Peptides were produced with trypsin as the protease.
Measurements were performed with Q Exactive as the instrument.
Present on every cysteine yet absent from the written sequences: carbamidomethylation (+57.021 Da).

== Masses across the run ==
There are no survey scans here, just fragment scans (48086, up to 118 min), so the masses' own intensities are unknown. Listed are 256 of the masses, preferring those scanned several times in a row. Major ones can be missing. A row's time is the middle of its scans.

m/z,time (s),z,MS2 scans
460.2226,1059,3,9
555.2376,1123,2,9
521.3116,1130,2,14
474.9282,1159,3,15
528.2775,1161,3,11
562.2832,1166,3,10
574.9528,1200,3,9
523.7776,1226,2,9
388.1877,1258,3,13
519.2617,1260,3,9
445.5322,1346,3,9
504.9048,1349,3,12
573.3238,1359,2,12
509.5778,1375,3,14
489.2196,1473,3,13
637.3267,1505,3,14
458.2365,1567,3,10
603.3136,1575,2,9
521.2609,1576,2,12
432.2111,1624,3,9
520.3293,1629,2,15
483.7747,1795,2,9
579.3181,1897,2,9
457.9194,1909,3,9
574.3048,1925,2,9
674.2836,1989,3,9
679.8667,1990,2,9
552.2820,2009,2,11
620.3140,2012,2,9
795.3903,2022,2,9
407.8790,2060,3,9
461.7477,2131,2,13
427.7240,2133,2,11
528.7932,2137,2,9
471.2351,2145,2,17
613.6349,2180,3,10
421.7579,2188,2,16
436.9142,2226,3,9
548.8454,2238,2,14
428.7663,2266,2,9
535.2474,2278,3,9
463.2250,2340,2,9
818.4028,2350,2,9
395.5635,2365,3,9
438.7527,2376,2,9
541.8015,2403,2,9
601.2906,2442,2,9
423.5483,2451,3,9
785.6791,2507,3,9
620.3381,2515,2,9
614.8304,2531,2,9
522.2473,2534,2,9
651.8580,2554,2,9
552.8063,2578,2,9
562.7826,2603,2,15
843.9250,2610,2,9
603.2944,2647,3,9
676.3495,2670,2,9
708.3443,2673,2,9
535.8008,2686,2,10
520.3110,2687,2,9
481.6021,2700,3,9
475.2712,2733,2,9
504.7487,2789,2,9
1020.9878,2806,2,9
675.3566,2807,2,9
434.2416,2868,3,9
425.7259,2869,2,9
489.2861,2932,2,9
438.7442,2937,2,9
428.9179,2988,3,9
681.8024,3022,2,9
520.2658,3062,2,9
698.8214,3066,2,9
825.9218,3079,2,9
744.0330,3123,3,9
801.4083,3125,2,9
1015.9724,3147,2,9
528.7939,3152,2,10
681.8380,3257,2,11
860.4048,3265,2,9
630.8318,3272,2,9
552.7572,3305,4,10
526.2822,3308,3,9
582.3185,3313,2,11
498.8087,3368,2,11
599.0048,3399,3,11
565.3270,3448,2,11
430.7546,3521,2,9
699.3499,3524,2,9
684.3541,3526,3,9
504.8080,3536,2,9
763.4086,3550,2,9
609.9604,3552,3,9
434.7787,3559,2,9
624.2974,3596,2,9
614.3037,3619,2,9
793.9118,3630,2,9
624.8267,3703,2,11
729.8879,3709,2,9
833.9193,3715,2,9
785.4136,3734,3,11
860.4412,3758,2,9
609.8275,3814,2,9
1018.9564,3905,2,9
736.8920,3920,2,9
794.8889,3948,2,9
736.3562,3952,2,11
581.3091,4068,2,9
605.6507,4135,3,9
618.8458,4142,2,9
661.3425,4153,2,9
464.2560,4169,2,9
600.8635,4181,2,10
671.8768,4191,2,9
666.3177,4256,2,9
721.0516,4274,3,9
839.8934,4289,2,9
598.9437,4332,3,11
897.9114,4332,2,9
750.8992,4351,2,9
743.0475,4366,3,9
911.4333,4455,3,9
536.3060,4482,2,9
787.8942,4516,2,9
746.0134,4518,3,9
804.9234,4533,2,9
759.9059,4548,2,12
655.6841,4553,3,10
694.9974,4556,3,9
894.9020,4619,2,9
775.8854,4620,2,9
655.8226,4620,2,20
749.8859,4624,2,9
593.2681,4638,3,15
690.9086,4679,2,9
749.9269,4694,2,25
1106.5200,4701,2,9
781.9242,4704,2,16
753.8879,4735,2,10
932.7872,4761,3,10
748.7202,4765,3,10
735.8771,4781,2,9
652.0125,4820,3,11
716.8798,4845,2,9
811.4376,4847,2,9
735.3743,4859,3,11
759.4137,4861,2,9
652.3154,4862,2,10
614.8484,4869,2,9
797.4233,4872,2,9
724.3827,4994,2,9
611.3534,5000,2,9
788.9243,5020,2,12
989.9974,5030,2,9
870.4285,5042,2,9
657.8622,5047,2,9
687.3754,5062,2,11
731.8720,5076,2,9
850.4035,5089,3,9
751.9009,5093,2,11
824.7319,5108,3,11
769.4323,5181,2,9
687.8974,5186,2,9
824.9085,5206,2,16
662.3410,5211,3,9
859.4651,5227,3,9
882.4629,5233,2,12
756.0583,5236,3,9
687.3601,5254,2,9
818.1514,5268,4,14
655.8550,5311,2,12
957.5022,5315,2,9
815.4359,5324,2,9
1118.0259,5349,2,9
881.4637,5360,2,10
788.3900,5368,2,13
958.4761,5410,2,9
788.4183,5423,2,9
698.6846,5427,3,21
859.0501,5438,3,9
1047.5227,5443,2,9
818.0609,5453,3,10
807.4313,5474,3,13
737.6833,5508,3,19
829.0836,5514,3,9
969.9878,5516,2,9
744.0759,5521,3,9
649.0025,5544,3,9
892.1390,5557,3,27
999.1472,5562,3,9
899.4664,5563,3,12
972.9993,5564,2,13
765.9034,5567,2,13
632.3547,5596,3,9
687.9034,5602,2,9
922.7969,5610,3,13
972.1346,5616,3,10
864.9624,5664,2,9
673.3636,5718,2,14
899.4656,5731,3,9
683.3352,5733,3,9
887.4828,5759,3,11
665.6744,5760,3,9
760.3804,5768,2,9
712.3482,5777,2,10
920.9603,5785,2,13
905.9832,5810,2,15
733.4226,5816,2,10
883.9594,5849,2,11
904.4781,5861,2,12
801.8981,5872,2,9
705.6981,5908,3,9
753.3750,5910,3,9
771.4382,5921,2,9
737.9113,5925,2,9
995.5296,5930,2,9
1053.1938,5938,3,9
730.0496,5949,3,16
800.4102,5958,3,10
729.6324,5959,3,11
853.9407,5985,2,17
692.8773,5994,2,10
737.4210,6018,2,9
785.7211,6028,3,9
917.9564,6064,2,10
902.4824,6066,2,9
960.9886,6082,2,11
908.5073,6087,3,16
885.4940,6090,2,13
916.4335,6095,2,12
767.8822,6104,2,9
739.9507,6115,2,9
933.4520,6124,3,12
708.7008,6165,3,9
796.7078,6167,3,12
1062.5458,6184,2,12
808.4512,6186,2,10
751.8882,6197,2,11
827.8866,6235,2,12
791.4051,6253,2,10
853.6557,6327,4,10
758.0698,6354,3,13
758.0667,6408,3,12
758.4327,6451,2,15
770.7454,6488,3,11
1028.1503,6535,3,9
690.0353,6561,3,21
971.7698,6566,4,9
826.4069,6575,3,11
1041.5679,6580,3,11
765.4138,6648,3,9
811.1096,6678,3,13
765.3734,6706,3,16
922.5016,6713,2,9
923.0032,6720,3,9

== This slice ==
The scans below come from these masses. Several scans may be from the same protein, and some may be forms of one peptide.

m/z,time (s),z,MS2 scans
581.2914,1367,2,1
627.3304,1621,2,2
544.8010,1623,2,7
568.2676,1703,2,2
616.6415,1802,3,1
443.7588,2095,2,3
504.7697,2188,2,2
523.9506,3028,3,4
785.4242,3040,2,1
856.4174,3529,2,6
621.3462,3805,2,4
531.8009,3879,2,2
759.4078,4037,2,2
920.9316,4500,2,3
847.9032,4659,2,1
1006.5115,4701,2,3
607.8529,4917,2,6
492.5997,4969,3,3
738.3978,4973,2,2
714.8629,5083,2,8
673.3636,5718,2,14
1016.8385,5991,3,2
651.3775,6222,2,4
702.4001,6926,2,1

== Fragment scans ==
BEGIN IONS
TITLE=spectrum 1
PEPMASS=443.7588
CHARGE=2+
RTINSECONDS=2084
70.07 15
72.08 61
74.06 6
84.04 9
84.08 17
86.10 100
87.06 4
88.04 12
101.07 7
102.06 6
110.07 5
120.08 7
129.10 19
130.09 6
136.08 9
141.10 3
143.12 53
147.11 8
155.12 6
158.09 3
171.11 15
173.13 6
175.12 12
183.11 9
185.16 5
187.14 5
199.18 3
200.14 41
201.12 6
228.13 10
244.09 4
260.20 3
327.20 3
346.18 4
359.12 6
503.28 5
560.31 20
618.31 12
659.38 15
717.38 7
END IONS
Interpreted peaks: 175.12 y1 +R; 346.18 y3 +NG; 560.31 y5 +TL; 659.38 y6 +V; 228.13 b2 +NL; 327.20 b3 +V; 158.09 y1-NH3; 87.06 a1; 200.14 a2; 173.13 internal-VT-CO; 183.11 internal-VT-H2O; 201.12 internal-VT; 72.08 imm. V; 74.06 imm. T; 86.10 imm. L/I
Candidates:
#1 NLVTLNGR (highly likely)

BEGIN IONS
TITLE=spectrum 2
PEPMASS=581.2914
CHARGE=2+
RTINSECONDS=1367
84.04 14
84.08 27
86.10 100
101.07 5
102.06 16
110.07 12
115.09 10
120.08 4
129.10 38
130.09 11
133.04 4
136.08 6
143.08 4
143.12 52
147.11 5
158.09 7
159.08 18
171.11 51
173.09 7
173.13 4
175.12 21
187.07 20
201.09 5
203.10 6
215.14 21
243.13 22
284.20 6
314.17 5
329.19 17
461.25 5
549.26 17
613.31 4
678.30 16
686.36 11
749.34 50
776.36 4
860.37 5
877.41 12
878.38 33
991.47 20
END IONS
Interpreted peaks: 175.12 y1 +R; 549.26 y5; 678.30 y6 +E; 749.34 y7 +A; 878.38 y8 +E; 991.47 y9 +I; 171.11 b2 +AV; 284.20 b3 +I; 158.09 y1-NH3; 860.37 y8-H2O; 143.12 a2; 159.08 internal-SA; 173.09 internal-EA-CO; 201.09 internal-EA; 215.14 internal-IE-CO; 243.13 internal-IE; 314.17 internal-IEA; 84.04 imm. E-H2O; 86.10 imm. L/I; 102.06 imm. E
Candidates:
#1 AVIEAESSAER (almost certain)

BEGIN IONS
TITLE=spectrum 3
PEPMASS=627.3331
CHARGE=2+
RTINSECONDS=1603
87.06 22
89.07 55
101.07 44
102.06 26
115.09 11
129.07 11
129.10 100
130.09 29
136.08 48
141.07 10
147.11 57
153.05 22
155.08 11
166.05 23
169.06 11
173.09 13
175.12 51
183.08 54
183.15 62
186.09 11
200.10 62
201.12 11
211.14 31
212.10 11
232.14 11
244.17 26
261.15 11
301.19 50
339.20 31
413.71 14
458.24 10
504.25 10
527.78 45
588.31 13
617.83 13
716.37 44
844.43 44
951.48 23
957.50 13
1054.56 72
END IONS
Interpreted peaks: 175.12 y1 +R; 232.14 y2 +G; 588.31 y5 +EVQ; 716.37 y6 +Q; 844.43 y7 +Q; 957.50 y8 +L; 1054.56 y9 +P; 527.78 y9²⁺; 200.10 b2 +AQ; 413.71 y7-H2O²⁺; 183.08 b2-NH3; 339.20 internal-QPL; 101.07 imm. Q; 102.06 imm. E
Candidates:
#1 AQPLQQEVQGR (almost certain)

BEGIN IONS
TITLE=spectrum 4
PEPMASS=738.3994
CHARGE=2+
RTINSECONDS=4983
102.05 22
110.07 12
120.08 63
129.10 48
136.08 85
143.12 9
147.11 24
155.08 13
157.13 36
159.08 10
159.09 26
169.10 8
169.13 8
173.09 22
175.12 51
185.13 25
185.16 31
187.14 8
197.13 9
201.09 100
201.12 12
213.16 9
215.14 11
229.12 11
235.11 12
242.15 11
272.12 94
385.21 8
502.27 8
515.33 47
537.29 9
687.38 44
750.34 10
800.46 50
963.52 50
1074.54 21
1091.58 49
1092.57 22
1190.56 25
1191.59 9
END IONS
Interpreted peaks: 175.12 y1 +R; 515.33 y4 +LVQ; 687.38 y6 +GD; 800.46 y7 +I; 963.52 y8 +Y; 1091.58 y9 +Q; 201.09 b2 +AE; 272.12 b3 +A; 385.21 b4 +I; 1074.54 b10; 537.29 y9-H2O²⁺; 173.09 a2; 157.13 internal-AI-CO; 185.13 internal-AI; 185.16 internal-LV-CO; 201.12 internal-DL-CO; 213.16 internal-LV; 229.12 internal-DL; 242.15 internal-IQ; 102.05 imm. E; 136.08 imm. Y
Candidates:
#1 AEAIQYIGDLVQR (almost certain)

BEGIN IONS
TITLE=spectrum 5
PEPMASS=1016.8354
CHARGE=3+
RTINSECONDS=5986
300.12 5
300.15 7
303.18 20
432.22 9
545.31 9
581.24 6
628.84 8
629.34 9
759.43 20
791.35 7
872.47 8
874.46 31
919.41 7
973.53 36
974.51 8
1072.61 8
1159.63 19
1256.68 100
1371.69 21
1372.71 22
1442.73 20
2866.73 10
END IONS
Interpreted peaks: 303.18 y2 +QR; 432.22 y3 +E; 545.31 y4 +I; 759.43 y6 +TL; 874.46 y7 +D; 973.53 y8 +V; 1072.61 y9 +V; 1159.63 y10 +S; 1256.68 y11 +P; 628.84 y11²⁺; 1371.69 y12 +D; 1442.73 y13 +A; 872.47 y16²⁺ +STL; 791.35 b7; 919.41 b8 +Q; 300.12 internal-DPS; 300.15 internal-LAD; 629.34 y11²⁺+i
Candidates:
#1 IAANEYEQLGDTSTLADPSVVDTLIEQR (almost certain)

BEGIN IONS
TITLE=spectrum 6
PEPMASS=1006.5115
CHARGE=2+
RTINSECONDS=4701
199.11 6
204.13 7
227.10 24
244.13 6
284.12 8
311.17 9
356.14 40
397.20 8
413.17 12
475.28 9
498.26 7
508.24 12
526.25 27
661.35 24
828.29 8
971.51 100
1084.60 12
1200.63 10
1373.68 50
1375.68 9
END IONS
Interpreted peaks: 204.13 y2 +GK; 475.28 y5 +SAL; 661.35 y7 +GE; 971.51 y10 +PNV; 1084.60 y11 +I; 1373.68 y14 +SSD; 397.20 b4; 526.25 b5 +E; 508.24 b5-H2O; 498.26 a5; 199.11 internal-PE-CO; 227.10 internal-PE; 284.12 internal-GPE; 311.17 internal-PNV; 356.14 internal-PEE; 413.17 internal-GPEE
Candidates:
#1 LGPEEISSDIPNVGESALGK (highly likely)

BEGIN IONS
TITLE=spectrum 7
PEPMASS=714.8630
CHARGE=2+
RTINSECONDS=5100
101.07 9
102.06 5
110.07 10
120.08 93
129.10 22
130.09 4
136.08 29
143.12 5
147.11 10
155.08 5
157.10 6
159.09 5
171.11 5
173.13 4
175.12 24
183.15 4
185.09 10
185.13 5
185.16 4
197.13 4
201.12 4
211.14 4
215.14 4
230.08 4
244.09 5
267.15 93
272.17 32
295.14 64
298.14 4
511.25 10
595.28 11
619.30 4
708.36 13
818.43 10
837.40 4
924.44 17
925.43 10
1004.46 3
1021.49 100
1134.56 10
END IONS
Interpreted peaks: 175.12 y1 +R; 595.28 y5; 708.36 y6 +L; 837.40 y7 +E; 924.44 y8 +S; 1021.49 y9 +P; 511.25 y9²⁺; 1134.56 y10 +I; 295.14 b2 +FF; 1004.46 y9-NH3; 267.15 a2; 157.10 internal-PS-CO; 183.15 internal-IP-CO; 185.09 internal-PS; 185.13 internal-LA; 211.14 internal-IP; 102.06 imm. E; 120.08 imm. F; 136.08 imm. Y
Candidates:
#1 FFIPSELAYGER (almost certain)

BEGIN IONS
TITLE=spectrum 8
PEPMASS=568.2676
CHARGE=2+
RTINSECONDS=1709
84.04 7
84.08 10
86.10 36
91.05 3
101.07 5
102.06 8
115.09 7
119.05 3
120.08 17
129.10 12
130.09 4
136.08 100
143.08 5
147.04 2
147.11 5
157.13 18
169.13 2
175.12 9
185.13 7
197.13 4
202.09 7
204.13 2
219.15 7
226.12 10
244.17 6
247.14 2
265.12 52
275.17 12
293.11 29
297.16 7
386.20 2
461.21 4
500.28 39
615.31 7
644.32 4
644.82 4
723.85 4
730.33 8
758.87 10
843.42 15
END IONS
Interpreted peaks: 147.11 y1 +K; 204.13 y2 +G; 275.17 y3 +A; 500.28 y5 +PQ; 615.31 y6 +D; 730.33 y7 +D; 843.42 y8 +L; 293.11 b2 +YE; 129.10 y1-H2O; 130.09 y1-NH3; 386.20 y4-NH3; 265.12 a2; 226.12 internal-PQ; 297.16 internal-PQA; 84.04 imm. E-H2O; 84.08 imm. K-NH3; 86.10 imm. L/I; 101.07 imm. Q; 102.06 imm. E; 136.08 imm. Y
Candidates:
#1 YELDDPQAGK (almost certain)

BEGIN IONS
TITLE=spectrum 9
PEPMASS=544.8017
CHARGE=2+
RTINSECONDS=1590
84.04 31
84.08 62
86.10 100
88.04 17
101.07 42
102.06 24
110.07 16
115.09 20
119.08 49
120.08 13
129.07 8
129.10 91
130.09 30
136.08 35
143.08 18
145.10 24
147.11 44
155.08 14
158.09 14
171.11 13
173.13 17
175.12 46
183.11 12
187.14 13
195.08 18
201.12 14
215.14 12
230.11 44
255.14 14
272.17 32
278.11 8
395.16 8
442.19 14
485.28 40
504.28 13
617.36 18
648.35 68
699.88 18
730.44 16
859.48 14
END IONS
Interpreted peaks: 147.11 y1 +K; 504.28 y5; 617.36 y6 +I; 730.44 y7 +L; 859.48 y8 +E; 230.11 b2 +TQ; 129.10 y1-H2O; 130.09 y1-NH3; 201.12 y2-NH3; 84.04 imm. E-H2O; 84.08 imm. K-NH3; 86.10 imm. L/I; 101.07 imm. Q; 102.06 imm. E
Candidates:
#1 TQELIQASAK (almost certain)

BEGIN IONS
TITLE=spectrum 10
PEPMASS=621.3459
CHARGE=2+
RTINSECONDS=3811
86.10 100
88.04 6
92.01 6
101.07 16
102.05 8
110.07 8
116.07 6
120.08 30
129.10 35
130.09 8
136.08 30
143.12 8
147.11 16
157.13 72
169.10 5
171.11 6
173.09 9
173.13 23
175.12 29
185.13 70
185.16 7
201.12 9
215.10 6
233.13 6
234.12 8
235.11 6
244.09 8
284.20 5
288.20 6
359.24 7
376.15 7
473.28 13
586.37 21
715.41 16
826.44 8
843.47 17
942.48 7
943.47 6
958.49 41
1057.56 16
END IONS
Interpreted peaks: 175.12 y1 +R; 288.20 y2 +L; 359.24 y3 +A; 473.28 y4 +N; 586.37 y5 +I; 715.41 y6 +E; 843.47 y7 +Q; 958.49 y8 +D; 1057.56 y9 +V; 185.13 b2 +AL; 284.20 b3 +V; 826.44 y7-NH3; 157.13 a2; 215.10 internal-VD; 244.09 internal-DQ; 86.10 imm. L/I; 88.04 imm. D; 101.07 imm. Q; 102.05 imm. E
Candidates:
#1 ALVDQEINALR (almost certain)

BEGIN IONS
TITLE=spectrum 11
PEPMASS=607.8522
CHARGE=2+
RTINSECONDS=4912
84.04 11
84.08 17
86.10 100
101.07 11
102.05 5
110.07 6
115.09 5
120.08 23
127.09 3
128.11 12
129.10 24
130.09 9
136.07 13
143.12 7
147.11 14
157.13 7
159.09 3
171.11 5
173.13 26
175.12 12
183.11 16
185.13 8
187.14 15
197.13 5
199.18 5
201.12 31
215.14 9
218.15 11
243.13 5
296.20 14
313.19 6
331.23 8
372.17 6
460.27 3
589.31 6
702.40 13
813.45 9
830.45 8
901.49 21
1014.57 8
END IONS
Interpreted peaks: 147.11 y1 +K; 218.15 y2 +A; 331.23 y3 +I; 460.27 y4 +E; 589.31 y5 +E; 702.40 y6 +L; 830.45 y7 +Q; 901.49 y8 +A; 1014.57 y9 +L; 201.12 b2 +VT; 129.10 y1-H2O; 130.09 y1-NH3; 183.11 b2-H2O; 296.20 b3-H2O; 173.13 a2; 157.13 internal-LA-CO; 185.13 internal-LA; 187.14 internal-TL-CO; 197.13 internal-TL-H2O; 215.14 internal-TL; 243.13 internal-LE; 313.19 internal-LAQ; 372.17 internal-LEE; 84.04 imm. E-H2O; 84.08 imm. K-NH3; 86.10 imm. L/I; 101.07 imm. Q; 102.05 imm. E
Candidates:
#1 VTLAQLEEIAK (almost certain)

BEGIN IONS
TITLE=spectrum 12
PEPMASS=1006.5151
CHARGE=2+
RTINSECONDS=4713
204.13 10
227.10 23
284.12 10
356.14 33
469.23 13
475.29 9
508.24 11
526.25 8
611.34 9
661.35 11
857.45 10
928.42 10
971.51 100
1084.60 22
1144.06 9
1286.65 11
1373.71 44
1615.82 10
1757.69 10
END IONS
Same precursor as scan 6 and at about the same time. Recurring here: scan 6's b5, y2, y5, y7, y10, y11 and y14.
Interpreted peaks: 204.13 y2 +GK; 475.29 y5 +SAL; 661.35 y7 +GE; 971.51 y10 +PNV; 1084.60 y11 +I; 1286.65 y13 +SD; 1373.71 y14 +S; 1615.82 y16 +EI; 526.25 b5; 928.42 b9; 508.24 b5-H2O; 227.10 internal-PE; 284.12 internal-GPE; 356.14 internal-PEE; 469.23 internal-PEEI
Candidates:
#1 LGPEEISSDIPNVGESALGK (highly likely)

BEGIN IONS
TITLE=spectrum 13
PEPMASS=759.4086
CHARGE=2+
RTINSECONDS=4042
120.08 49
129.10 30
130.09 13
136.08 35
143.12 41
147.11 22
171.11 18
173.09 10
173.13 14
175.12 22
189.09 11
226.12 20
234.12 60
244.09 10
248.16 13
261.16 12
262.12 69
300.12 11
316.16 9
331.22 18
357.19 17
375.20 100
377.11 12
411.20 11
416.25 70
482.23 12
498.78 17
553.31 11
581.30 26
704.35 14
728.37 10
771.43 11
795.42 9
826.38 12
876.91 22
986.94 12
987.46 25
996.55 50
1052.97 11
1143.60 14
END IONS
Interpreted peaks: 147.11 y1 +K; 248.16 y2 +T; 416.25 y4 +PA; 771.43 y8; 996.55 y10 +PQ; 498.78 y10²⁺; 262.12 b2 +NF; 375.20 b3 +L; 129.10 y1-H2O; 130.09 y1-NH3; 357.19 b3-H2O; 234.12 a2; 143.12 internal-AV-CO; 171.11 internal-AV; 173.09 internal-AT; 226.12 internal-PQ; 261.16 internal-FL; 411.20 internal-PQGQ; 482.23 internal-PQGQA; 581.30 internal-PQGQAV; 120.08 imm. F
Candidates:
#1 NFLFPQGQAVPATK (almost certain)

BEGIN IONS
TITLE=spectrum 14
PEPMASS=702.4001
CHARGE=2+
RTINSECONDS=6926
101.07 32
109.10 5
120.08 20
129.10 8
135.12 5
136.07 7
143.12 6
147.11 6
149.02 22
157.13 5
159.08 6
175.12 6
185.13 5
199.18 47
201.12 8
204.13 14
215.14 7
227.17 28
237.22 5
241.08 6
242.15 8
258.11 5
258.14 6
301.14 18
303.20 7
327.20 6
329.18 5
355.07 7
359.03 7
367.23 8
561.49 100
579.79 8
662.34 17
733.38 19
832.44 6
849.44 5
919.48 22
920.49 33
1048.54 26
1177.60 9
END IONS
Interpreted peaks: 147.11 y1 +K; 204.13 y2 +G; 303.20 y3 +V; 849.44 y9; 920.49 y10 +A; 1177.60 y13 +TGV; 227.17 b2 +II; 129.10 y1-H2O; 367.23 b4-H2O; 199.18 a2; 258.14 internal-TGV; 329.18 internal-TGVA; 120.08 imm. F
Candidates:
#1 IITGVAGGEFGVVGK (highly likely)

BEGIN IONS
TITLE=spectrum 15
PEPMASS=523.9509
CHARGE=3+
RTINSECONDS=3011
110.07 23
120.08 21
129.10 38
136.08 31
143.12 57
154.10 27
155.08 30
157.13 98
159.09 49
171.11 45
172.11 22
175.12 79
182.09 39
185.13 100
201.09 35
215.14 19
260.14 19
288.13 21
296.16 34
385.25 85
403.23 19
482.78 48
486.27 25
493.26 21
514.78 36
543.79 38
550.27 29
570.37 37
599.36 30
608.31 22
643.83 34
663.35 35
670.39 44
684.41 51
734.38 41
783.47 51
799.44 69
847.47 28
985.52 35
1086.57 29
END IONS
Interpreted peaks: 175.12 y1 +R; 385.25 y3 +PI; 570.37 y5 +GK; 684.41 y6 +N; 799.44 y7 +D; 985.52 y8 +W; 493.26 y8²⁺; 1086.57 y9 +T; 543.79 y9²⁺; 608.31 y10²⁺ +E; 643.83 y11²⁺ +A; 185.13 b2 +LA; 157.13 a2; 143.12 internal-AV-CO; 171.11 internal-AV; 201.09 internal-AE; 260.14 internal-TW-CO; 288.13 internal-TW; 159.09 imm. W
Candidates:
#1 LAVAETWDNGKPIR (almost certain)

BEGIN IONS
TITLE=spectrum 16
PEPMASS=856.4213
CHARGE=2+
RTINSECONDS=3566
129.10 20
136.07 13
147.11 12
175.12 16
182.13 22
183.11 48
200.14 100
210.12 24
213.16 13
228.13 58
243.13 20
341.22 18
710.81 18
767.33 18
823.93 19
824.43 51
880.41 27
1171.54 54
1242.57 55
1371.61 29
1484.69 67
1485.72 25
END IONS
Interpreted peaks: 175.12 y1 +R; 767.33 y6; 880.41 y7 +I; 1171.54 y9 +YQ; 1242.57 y10 +A; 1371.61 y11 +E; 1484.69 y12 +I; 228.13 b2 +QV; 341.22 b3 +I; 210.12 b2-H2O; 200.14 a2; 213.16 internal-VI; 243.13 internal-IE; 136.07 imm. Y
Candidates:
#1 QVIEAYQIENEYGR (almost certain)

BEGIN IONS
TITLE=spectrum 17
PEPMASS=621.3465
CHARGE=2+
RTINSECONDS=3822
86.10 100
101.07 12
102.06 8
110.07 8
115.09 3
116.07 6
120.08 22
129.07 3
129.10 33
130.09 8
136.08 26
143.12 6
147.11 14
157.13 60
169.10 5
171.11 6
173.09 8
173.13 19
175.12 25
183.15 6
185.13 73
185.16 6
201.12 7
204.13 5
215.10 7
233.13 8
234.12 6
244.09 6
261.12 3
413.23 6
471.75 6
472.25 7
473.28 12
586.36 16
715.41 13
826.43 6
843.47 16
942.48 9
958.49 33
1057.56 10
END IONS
Same precursor as scan 10 and at about the same time. The peaks in common include scan 10's b2, y1, y4, y5, y6, y7, y8 and y9.
Interpreted peaks: 175.12 y1 +R; 473.28 y4 +NAL; 586.36 y5 +I; 715.41 y6 +E; 843.47 y7 +Q; 958.49 y8 +D; 1057.56 y9 +V; 185.13 b2 +AL; 826.43 y7-NH3; 413.23 y7-H2O²⁺; 157.13 a2; 215.10 internal-VD; 244.09 internal-DQ; 86.10 imm. L/I; 101.07 imm. Q; 102.06 imm. E
Candidates:
#1 ALVDQEINALR (almost certain)

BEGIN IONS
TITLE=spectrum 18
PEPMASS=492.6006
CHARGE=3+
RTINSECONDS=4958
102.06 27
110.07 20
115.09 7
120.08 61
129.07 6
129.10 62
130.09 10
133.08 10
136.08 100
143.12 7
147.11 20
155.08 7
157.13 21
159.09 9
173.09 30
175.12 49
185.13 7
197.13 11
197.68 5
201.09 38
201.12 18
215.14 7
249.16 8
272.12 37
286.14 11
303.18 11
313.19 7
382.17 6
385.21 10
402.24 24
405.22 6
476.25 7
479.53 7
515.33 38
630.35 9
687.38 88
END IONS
Same neutral mass as scan 4, in a different charge state and at about the same time. Shared peaks include scan 4's b2, b3, b4, y1, y4 and y6.
Interpreted peaks: 175.12 y1 +R; 303.18 y2 +Q; 402.24 y3 +V; 515.33 y4 +L; 630.35 y5 +D; 687.38 y6 +G; 201.09 b2 +AE; 272.12 b3 +A; 385.21 b4 +I; 173.09 a2; 157.13 internal-AI-CO; 185.13 internal-AI; 476.25 internal-AIQY; 102.06 imm. E; 136.08 imm. Y
Candidates:
#1 AEAIQYIGDLVQR (almost certain)

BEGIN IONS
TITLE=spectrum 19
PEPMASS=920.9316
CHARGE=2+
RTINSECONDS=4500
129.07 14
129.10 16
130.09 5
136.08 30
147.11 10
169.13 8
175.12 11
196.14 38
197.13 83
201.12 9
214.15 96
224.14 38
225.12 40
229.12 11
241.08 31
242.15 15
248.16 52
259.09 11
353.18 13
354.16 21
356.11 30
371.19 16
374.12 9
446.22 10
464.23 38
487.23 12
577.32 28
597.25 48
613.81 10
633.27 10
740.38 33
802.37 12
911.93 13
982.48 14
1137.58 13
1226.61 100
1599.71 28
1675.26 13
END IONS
Interpreted peaks: 147.11 y1 +K; 248.16 y2 +T; 464.23 y4 +TD; 577.32 y5 +L; 740.38 y6 +Y; 982.48 y8 +NQ; 1226.61 y10 +PF; 613.81 y10²⁺; 1599.71 y13 +EED; 242.15 b2 +QI; 371.19 b3 +E; 129.10 y1-H2O; 130.09 y1-NH3; 446.22 y4-H2O; 224.14 b2-H2O; 225.12 b2-NH3; 353.18 b3-H2O; 354.16 b3-NH3; 597.25 b5-H2O; 214.15 a2; 911.93 precursor-H2O²⁺; 241.08 internal-EE-H2O; 259.09 internal-EE; 356.11 internal-EED-H2O; 374.12 internal-EED; 487.23 internal-PFNQ; 136.08 imm. Y
Candidates:
#1 QIEEDPFNQYLTDTK (almost certain)

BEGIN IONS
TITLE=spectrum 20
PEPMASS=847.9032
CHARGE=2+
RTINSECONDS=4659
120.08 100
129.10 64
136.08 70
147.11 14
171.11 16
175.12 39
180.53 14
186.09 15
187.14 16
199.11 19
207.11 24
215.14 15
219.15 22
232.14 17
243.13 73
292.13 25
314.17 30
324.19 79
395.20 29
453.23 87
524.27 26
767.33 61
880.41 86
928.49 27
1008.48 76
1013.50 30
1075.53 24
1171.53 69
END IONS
Relative to scan 16, the neutral mass is about 17.04 Da lighter. The peaks in common include scan 16's y1, y6, y7 and y9.
Interpreted peaks: 175.12 y1 +R; 232.14 y2 +G; 395.20 y3 +Y; 767.33 y6 +ENE; 880.41 y7 +I; 1008.48 y8 +Q; 1171.53 y9 +Y; 324.19 b3 +(-17.03)-QVI; 453.23 b4 +E; 524.27 b5 +A; 928.49 b8 +YQI; 215.14 internal-IE-CO; 243.13 internal-IE; 292.13 internal-YQ; 314.17 internal-IEA; 136.08 imm. Y
Candidates:
#1 (-17.03)-QVIEAYQIENEYGR (almost certain)

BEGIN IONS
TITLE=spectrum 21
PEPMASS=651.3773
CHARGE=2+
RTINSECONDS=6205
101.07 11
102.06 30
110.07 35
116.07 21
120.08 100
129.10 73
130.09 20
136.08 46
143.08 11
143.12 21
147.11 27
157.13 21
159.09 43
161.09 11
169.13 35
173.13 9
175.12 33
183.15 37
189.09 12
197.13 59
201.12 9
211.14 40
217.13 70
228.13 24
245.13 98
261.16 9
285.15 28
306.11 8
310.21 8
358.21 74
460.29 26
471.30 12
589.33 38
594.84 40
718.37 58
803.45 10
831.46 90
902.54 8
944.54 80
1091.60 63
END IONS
Interpreted peaks: 175.12 y1 +R; 460.29 y4 +ALT; 589.33 y5 +E; 718.37 y6 +E; 831.46 y7 +L; 944.54 y8 +L; 1091.60 y9 +F; 594.84 y10²⁺ +P; 211.14 b2 +IP; 358.21 b3 +F; 471.30 b4 +L; 183.15 a2; 217.13 internal-PF-CO; 245.13 internal-PF; 261.16 internal-FL; 102.06 imm. E; 120.08 imm. F
Candidates:
#1 IPFLLEEALTR (almost certain)

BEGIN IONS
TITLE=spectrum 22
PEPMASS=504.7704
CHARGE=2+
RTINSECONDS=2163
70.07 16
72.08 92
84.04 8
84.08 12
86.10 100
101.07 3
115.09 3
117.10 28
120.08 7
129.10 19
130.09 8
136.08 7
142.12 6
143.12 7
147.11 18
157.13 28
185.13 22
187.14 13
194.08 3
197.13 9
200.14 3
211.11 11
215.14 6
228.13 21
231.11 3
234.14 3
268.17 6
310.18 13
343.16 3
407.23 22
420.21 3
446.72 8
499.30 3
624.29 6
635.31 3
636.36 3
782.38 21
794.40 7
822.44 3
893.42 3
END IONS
Interpreted peaks: 147.11 y1 +K; 234.14 y2 +S; 420.21 y4 +GE; 624.29 y6 +GF; 794.40 y8 +AV; 215.14 b2 +IT; 129.10 y1-H2O; 130.09 y1-NH3; 197.13 b2-H2O; 268.17 b3-H2O; 187.14 a2; 228.13 internal-AVG; 72.08 imm. V; 84.04 imm. E-H2O; 84.08 imm. K-NH3; 86.10 imm. L/I; 120.08 imm. F
Candidates:
#1 ITAVGFGESK (almost certain)

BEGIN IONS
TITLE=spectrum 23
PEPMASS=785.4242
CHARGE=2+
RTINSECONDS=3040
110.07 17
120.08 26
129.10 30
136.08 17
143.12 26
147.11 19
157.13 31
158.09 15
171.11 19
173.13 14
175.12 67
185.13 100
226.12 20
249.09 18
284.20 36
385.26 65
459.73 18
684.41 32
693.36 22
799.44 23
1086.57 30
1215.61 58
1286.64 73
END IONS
Same neutral mass as scan 15, at another charge and at about the same time. The peaks in common include scan 15's b2, y1, y3, y6, y7 and y9.
Interpreted peaks: 175.12 y1 +R; 385.26 y3 +PI; 684.41 y6 +NGK; 799.44 y7 +D; 1086.57 y9 +TW; 1215.61 y10 +E; 1286.64 y11 +A; 693.36 y12²⁺ +V; 185.13 b2 +LA; 284.20 b3 +V; 158.09 y1-NH3; 157.13 a2; 143.12 internal-AV-CO; 171.11 internal-AV
Candidates:
#1 LAVAETWDNGKPIR (almost certain)

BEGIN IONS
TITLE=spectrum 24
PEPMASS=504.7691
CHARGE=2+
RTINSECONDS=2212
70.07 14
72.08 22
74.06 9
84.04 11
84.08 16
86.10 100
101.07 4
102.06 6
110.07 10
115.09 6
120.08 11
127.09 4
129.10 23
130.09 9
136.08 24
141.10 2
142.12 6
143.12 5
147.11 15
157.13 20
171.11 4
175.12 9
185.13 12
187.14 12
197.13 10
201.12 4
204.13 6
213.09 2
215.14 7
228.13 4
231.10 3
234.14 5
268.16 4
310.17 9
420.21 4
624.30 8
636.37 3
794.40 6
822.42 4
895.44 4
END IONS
The same precursor as scan 22. Shared peaks include scan 22's b2, y1, y2, y4, y6 and y8.
Interpreted peaks: 147.11 y1 +K; 234.14 y2 +S; 420.21 y4 +GE; 624.30 y6 +GF; 794.40 y8 +AV; 895.44 y9 +T; 215.14 b2 +IT; 129.10 y1-H2O; 130.09 y1-NH3; 197.13 b2-H2O; 268.16 b3-H2O; 187.14 a2; 143.12 internal-AV-CO; 171.11 internal-AV; 228.13 internal-AVG; 72.08 imm. V; 74.06 imm. T; 84.04 imm. E-H2O; 84.08 imm. K-NH3; 86.10 imm. L/I; 102.06 imm. E; 120.08 imm. F
Candidates:
#1 ITAVGFGESK (highly likely)

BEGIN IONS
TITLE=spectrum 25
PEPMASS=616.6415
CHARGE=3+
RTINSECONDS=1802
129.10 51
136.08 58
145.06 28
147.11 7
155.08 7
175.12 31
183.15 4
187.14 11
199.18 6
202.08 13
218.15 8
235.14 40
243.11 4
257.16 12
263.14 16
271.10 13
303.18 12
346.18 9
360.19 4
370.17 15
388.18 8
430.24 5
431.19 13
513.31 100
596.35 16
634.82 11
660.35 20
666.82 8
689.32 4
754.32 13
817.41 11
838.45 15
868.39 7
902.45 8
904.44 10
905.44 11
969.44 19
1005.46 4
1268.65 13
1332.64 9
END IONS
Interpreted peaks: 175.12 y1 +R; 303.18 y2 +Q; 513.31 y4 +PI; 257.16 y4²⁺; 660.35 y5 +M(+15.99); 902.45 y8 +GGQ; 1332.64 y12; 666.82 y12²⁺; 145.06 b2 +SG; 202.08 b3 +G; 388.18 b5 +SV; 817.41 b9; 596.35 y5-CH4SO; 838.45 y8-CH4SO; 634.82 y12-CH4SO²⁺; 271.10 b4-H2O; 370.17 b5-H2O; 360.19 a5; 155.08 internal-PG; 243.11 internal-GGQ; 430.24 internal-KPGF; 431.19 internal-PGFE
Candidates:
#1 SGGSVKPGFEGGQM(+15.99)PIQR (almost certain)

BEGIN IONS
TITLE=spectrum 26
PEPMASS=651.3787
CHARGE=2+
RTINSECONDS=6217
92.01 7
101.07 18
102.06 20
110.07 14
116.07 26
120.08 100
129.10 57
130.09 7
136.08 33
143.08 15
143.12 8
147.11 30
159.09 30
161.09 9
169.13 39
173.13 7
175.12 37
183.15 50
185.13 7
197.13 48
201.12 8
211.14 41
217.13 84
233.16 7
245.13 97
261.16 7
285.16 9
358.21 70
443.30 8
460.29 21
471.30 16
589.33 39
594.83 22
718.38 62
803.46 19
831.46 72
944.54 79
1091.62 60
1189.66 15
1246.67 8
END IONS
Same precursor as scan 21 and at about the same time. Recurring here: that scan's y1, y4, y5, y6, y7, y8, y9 and y10²⁺.
Interpreted peaks: 175.12 y1 +R; 460.29 y4 +ALT; 589.33 y5 +E; 718.38 y6 +E; 831.46 y7 +L; 944.54 y8 +L; 1091.62 y9 +F; 594.83 y10²⁺ +P; 211.14 b2 +IP; 358.21 b3 +F; 471.30 b4 +L; 183.15 a2; 443.30 a4; 185.13 internal-AL; 217.13 internal-PF-CO; 233.16 internal-FL-CO; 245.13 internal-PF; 261.16 internal-FL; 102.06 imm. E; 120.08 imm. F
Candidates:
#1 IPFLLEEALTR (almost certain)

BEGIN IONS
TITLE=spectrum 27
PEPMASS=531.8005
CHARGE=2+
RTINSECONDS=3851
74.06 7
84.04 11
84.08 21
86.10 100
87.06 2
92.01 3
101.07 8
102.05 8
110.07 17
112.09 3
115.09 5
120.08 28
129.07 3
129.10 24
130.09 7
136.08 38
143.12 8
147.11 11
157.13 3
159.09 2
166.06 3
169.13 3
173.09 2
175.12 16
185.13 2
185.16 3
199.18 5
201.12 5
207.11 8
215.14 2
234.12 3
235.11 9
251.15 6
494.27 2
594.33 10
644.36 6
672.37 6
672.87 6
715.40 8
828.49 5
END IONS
Interpreted peaks: 175.12 y1 +R; 644.36 y5; 715.40 y6 +A; 828.49 y7 +I; 235.11 b2 +YA; 207.11 a2; 157.13 internal-AI-CO; 185.13 internal-AI; 84.04 imm. E-H2O; 86.10 imm. L/I; 87.06 imm. N; 102.05 imm. E; 112.09 imm. R-NH3; 136.08 imm. Y
Candidates:
#1 YAIALNLER (about even)

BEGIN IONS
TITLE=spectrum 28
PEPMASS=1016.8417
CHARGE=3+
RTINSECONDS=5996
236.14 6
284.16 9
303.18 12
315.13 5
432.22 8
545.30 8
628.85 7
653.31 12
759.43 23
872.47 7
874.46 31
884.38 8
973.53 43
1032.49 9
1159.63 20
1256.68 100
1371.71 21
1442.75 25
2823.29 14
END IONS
The same precursor as scan 5 and at about the same time. Shared peaks include that scan's y7, y8, y10, y11, y11²⁺, y12, y13 and y16²⁺.
Interpreted peaks: 303.18 y2 +QR; 432.22 y3 +E; 545.30 y4 +I; 759.43 y6 +TL; 874.46 y7 +D; 973.53 y8 +V; 1159.63 y10 +SV; 1256.68 y11 +P; 628.85 y11²⁺; 1371.71 y12 +D; 1442.75 y13 +A; 872.47 y16²⁺ +STL; 1032.49 b9; 284.16 internal-PSV; 315.13 internal-ANE
Candidates:
#1 IAANEYEQLGDTSTLADPSVVDTLIEQR (highly likely)

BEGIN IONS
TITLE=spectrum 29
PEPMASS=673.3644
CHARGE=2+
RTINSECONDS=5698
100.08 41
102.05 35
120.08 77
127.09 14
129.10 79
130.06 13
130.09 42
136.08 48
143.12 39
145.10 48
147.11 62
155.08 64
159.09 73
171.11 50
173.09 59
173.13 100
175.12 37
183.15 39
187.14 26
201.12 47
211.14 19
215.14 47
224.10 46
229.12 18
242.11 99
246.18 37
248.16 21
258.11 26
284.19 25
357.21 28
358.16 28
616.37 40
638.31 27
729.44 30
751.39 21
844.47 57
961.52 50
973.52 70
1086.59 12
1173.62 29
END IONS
Interpreted peaks: 147.11 y1 +K; 246.18 y2 +V; 616.37 y5 +LQE; 729.44 y6 +L; 844.47 y7 +D; 973.52 y8 +E; 1086.59 y9 +L; 1173.62 y10 +S; 173.09 b2 +AT; 129.10 y1-H2O; 130.09 y1-NH3; 357.21 y3-H2O; 155.08 b2-H2O; 242.11 b3-H2O; 145.10 a2; 358.16 internal-LED; 102.05 imm. E
Candidates:
#1 ATSLEDLLQEVK (almost certain)

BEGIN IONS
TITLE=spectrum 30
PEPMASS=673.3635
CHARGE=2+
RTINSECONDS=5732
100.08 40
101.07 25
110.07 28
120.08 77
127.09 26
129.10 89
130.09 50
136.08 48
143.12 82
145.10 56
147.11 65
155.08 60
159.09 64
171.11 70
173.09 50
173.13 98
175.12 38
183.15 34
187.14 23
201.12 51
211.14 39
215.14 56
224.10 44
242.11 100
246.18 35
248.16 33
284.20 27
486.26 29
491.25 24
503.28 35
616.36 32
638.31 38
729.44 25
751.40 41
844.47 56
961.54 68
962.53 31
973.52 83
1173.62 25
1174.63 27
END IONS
Same precursor as scan 29. Shared peaks include that scan's b2, y1, y2, y5, y6, y7 and y8.
Interpreted peaks: 147.11 y1 +K; 246.18 y2 +V; 503.28 y4 +QE; 616.36 y5 +L; 729.44 y6 +L; 844.47 y7 +D; 973.52 y8 +E; 173.09 b2 +AT; 129.10 y1-H2O; 130.09 y1-NH3; 486.26 y4-NH3; 155.08 b2-H2O; 242.11 b3-H2O; 145.10 a2; 101.07 imm. Q
Candidates:
#1 ATSLEDLLQEVK (almost certain)

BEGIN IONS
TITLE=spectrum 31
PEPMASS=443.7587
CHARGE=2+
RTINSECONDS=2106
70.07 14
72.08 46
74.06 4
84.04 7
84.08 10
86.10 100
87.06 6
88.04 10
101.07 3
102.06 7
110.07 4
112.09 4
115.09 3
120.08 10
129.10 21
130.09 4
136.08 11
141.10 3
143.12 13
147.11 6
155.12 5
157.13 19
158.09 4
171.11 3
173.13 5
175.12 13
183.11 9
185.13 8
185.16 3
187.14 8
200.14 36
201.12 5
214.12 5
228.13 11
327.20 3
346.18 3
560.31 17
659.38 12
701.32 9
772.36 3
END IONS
Same precursor as scan 1 and at about the same time. Recurring here: scan 1's b2, b3, y1, y3, y5 and y6.
Interpreted peaks: 175.12 y1 +R; 346.18 y3 +NG; 560.31 y5 +TL; 659.38 y6 +V; 228.13 b2 +NL; 327.20 b3 +V; 158.09 y1-NH3; 87.06 a1; 200.14 a2; 173.13 internal-VT-CO; 183.11 internal-VT-H2O; 201.12 internal-VT; 72.08 imm. V; 74.06 imm. T; 86.10 imm. L/I; 112.09 imm. R-NH3
Candidates:
#1 NLVTLNGR (highly likely)

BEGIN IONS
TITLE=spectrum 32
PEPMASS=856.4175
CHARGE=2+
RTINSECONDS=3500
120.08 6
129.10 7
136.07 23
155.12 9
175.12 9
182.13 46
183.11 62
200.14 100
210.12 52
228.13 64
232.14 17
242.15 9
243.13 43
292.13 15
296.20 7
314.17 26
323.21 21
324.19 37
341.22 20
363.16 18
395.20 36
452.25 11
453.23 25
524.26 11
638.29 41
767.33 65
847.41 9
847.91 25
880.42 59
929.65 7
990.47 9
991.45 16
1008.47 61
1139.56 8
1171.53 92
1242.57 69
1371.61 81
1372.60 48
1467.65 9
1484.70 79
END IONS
Same precursor as scan 16. Recurring here: that scan's b3, y1, y6, y7, y9, y10, y11 and y12.
Interpreted peaks: 175.12 y1 +R; 232.14 y2 +G; 395.20 y3 +Y; 638.29 y5 +NE; 767.33 y6 +E; 880.42 y7 +I; 1008.47 y8 +Q; 1171.53 y9 +Y; 1242.57 y10 +A; 1371.61 y11 +E; 1484.70 y12 +I; 228.13 b2 +QV; 341.22 b3 +I; 210.12 b2-H2O; 323.21 b3-H2O; 324.19 b3-NH3; 452.25 b4-H2O; 453.23 b4-NH3; 200.14 a2; 847.41 precursor-H2O²⁺; 242.15 internal-QI; 243.13 internal-IE; 292.13 internal-YQ; 314.17 internal-IEA; 363.16 internal-AYQ; 136.07 imm. Y
Candidates:
#1 QVIEAYQIENEYGR (almost certain)

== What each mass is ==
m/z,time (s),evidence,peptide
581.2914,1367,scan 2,AVIEAESSAER
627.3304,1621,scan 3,AQPLQQEVQGR
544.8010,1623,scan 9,TQELIQASAK
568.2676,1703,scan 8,YELDDPQAGK
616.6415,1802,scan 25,SGGSVKPGFEGGQM(+15.99)PIQR
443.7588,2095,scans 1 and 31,NLVTLNGR
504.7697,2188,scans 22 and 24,ITAVGFGESK
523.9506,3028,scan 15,LAVAETWDNGKPIR
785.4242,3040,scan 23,LAVAETWDNGKPIR
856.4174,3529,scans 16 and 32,QVIEAYQIENEYGR
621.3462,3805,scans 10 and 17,ALVDQEINALR
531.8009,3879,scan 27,YAIALNLER (uncertain)
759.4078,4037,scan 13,NFLFPQGQAVPATK
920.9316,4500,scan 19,QIEEDPFNQYLTDTK
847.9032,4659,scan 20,(-17.03)-QVIEAYQIENEYGR
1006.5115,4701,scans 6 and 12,LGPEEISSDIPNVGESALGK
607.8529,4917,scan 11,VTLAQLEEIAK
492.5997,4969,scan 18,AEAIQYIGDLVQR
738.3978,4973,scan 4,AEAIQYIGDLVQR
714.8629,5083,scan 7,FFIPSELAYGER
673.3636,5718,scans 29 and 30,ATSLEDLLQEVK
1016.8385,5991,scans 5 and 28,IAANEYEQLGDTSTLADPSVVDTLIEQR
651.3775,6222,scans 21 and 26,IPFLLEEALTR
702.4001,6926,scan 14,IITGVAGGEFGVVGK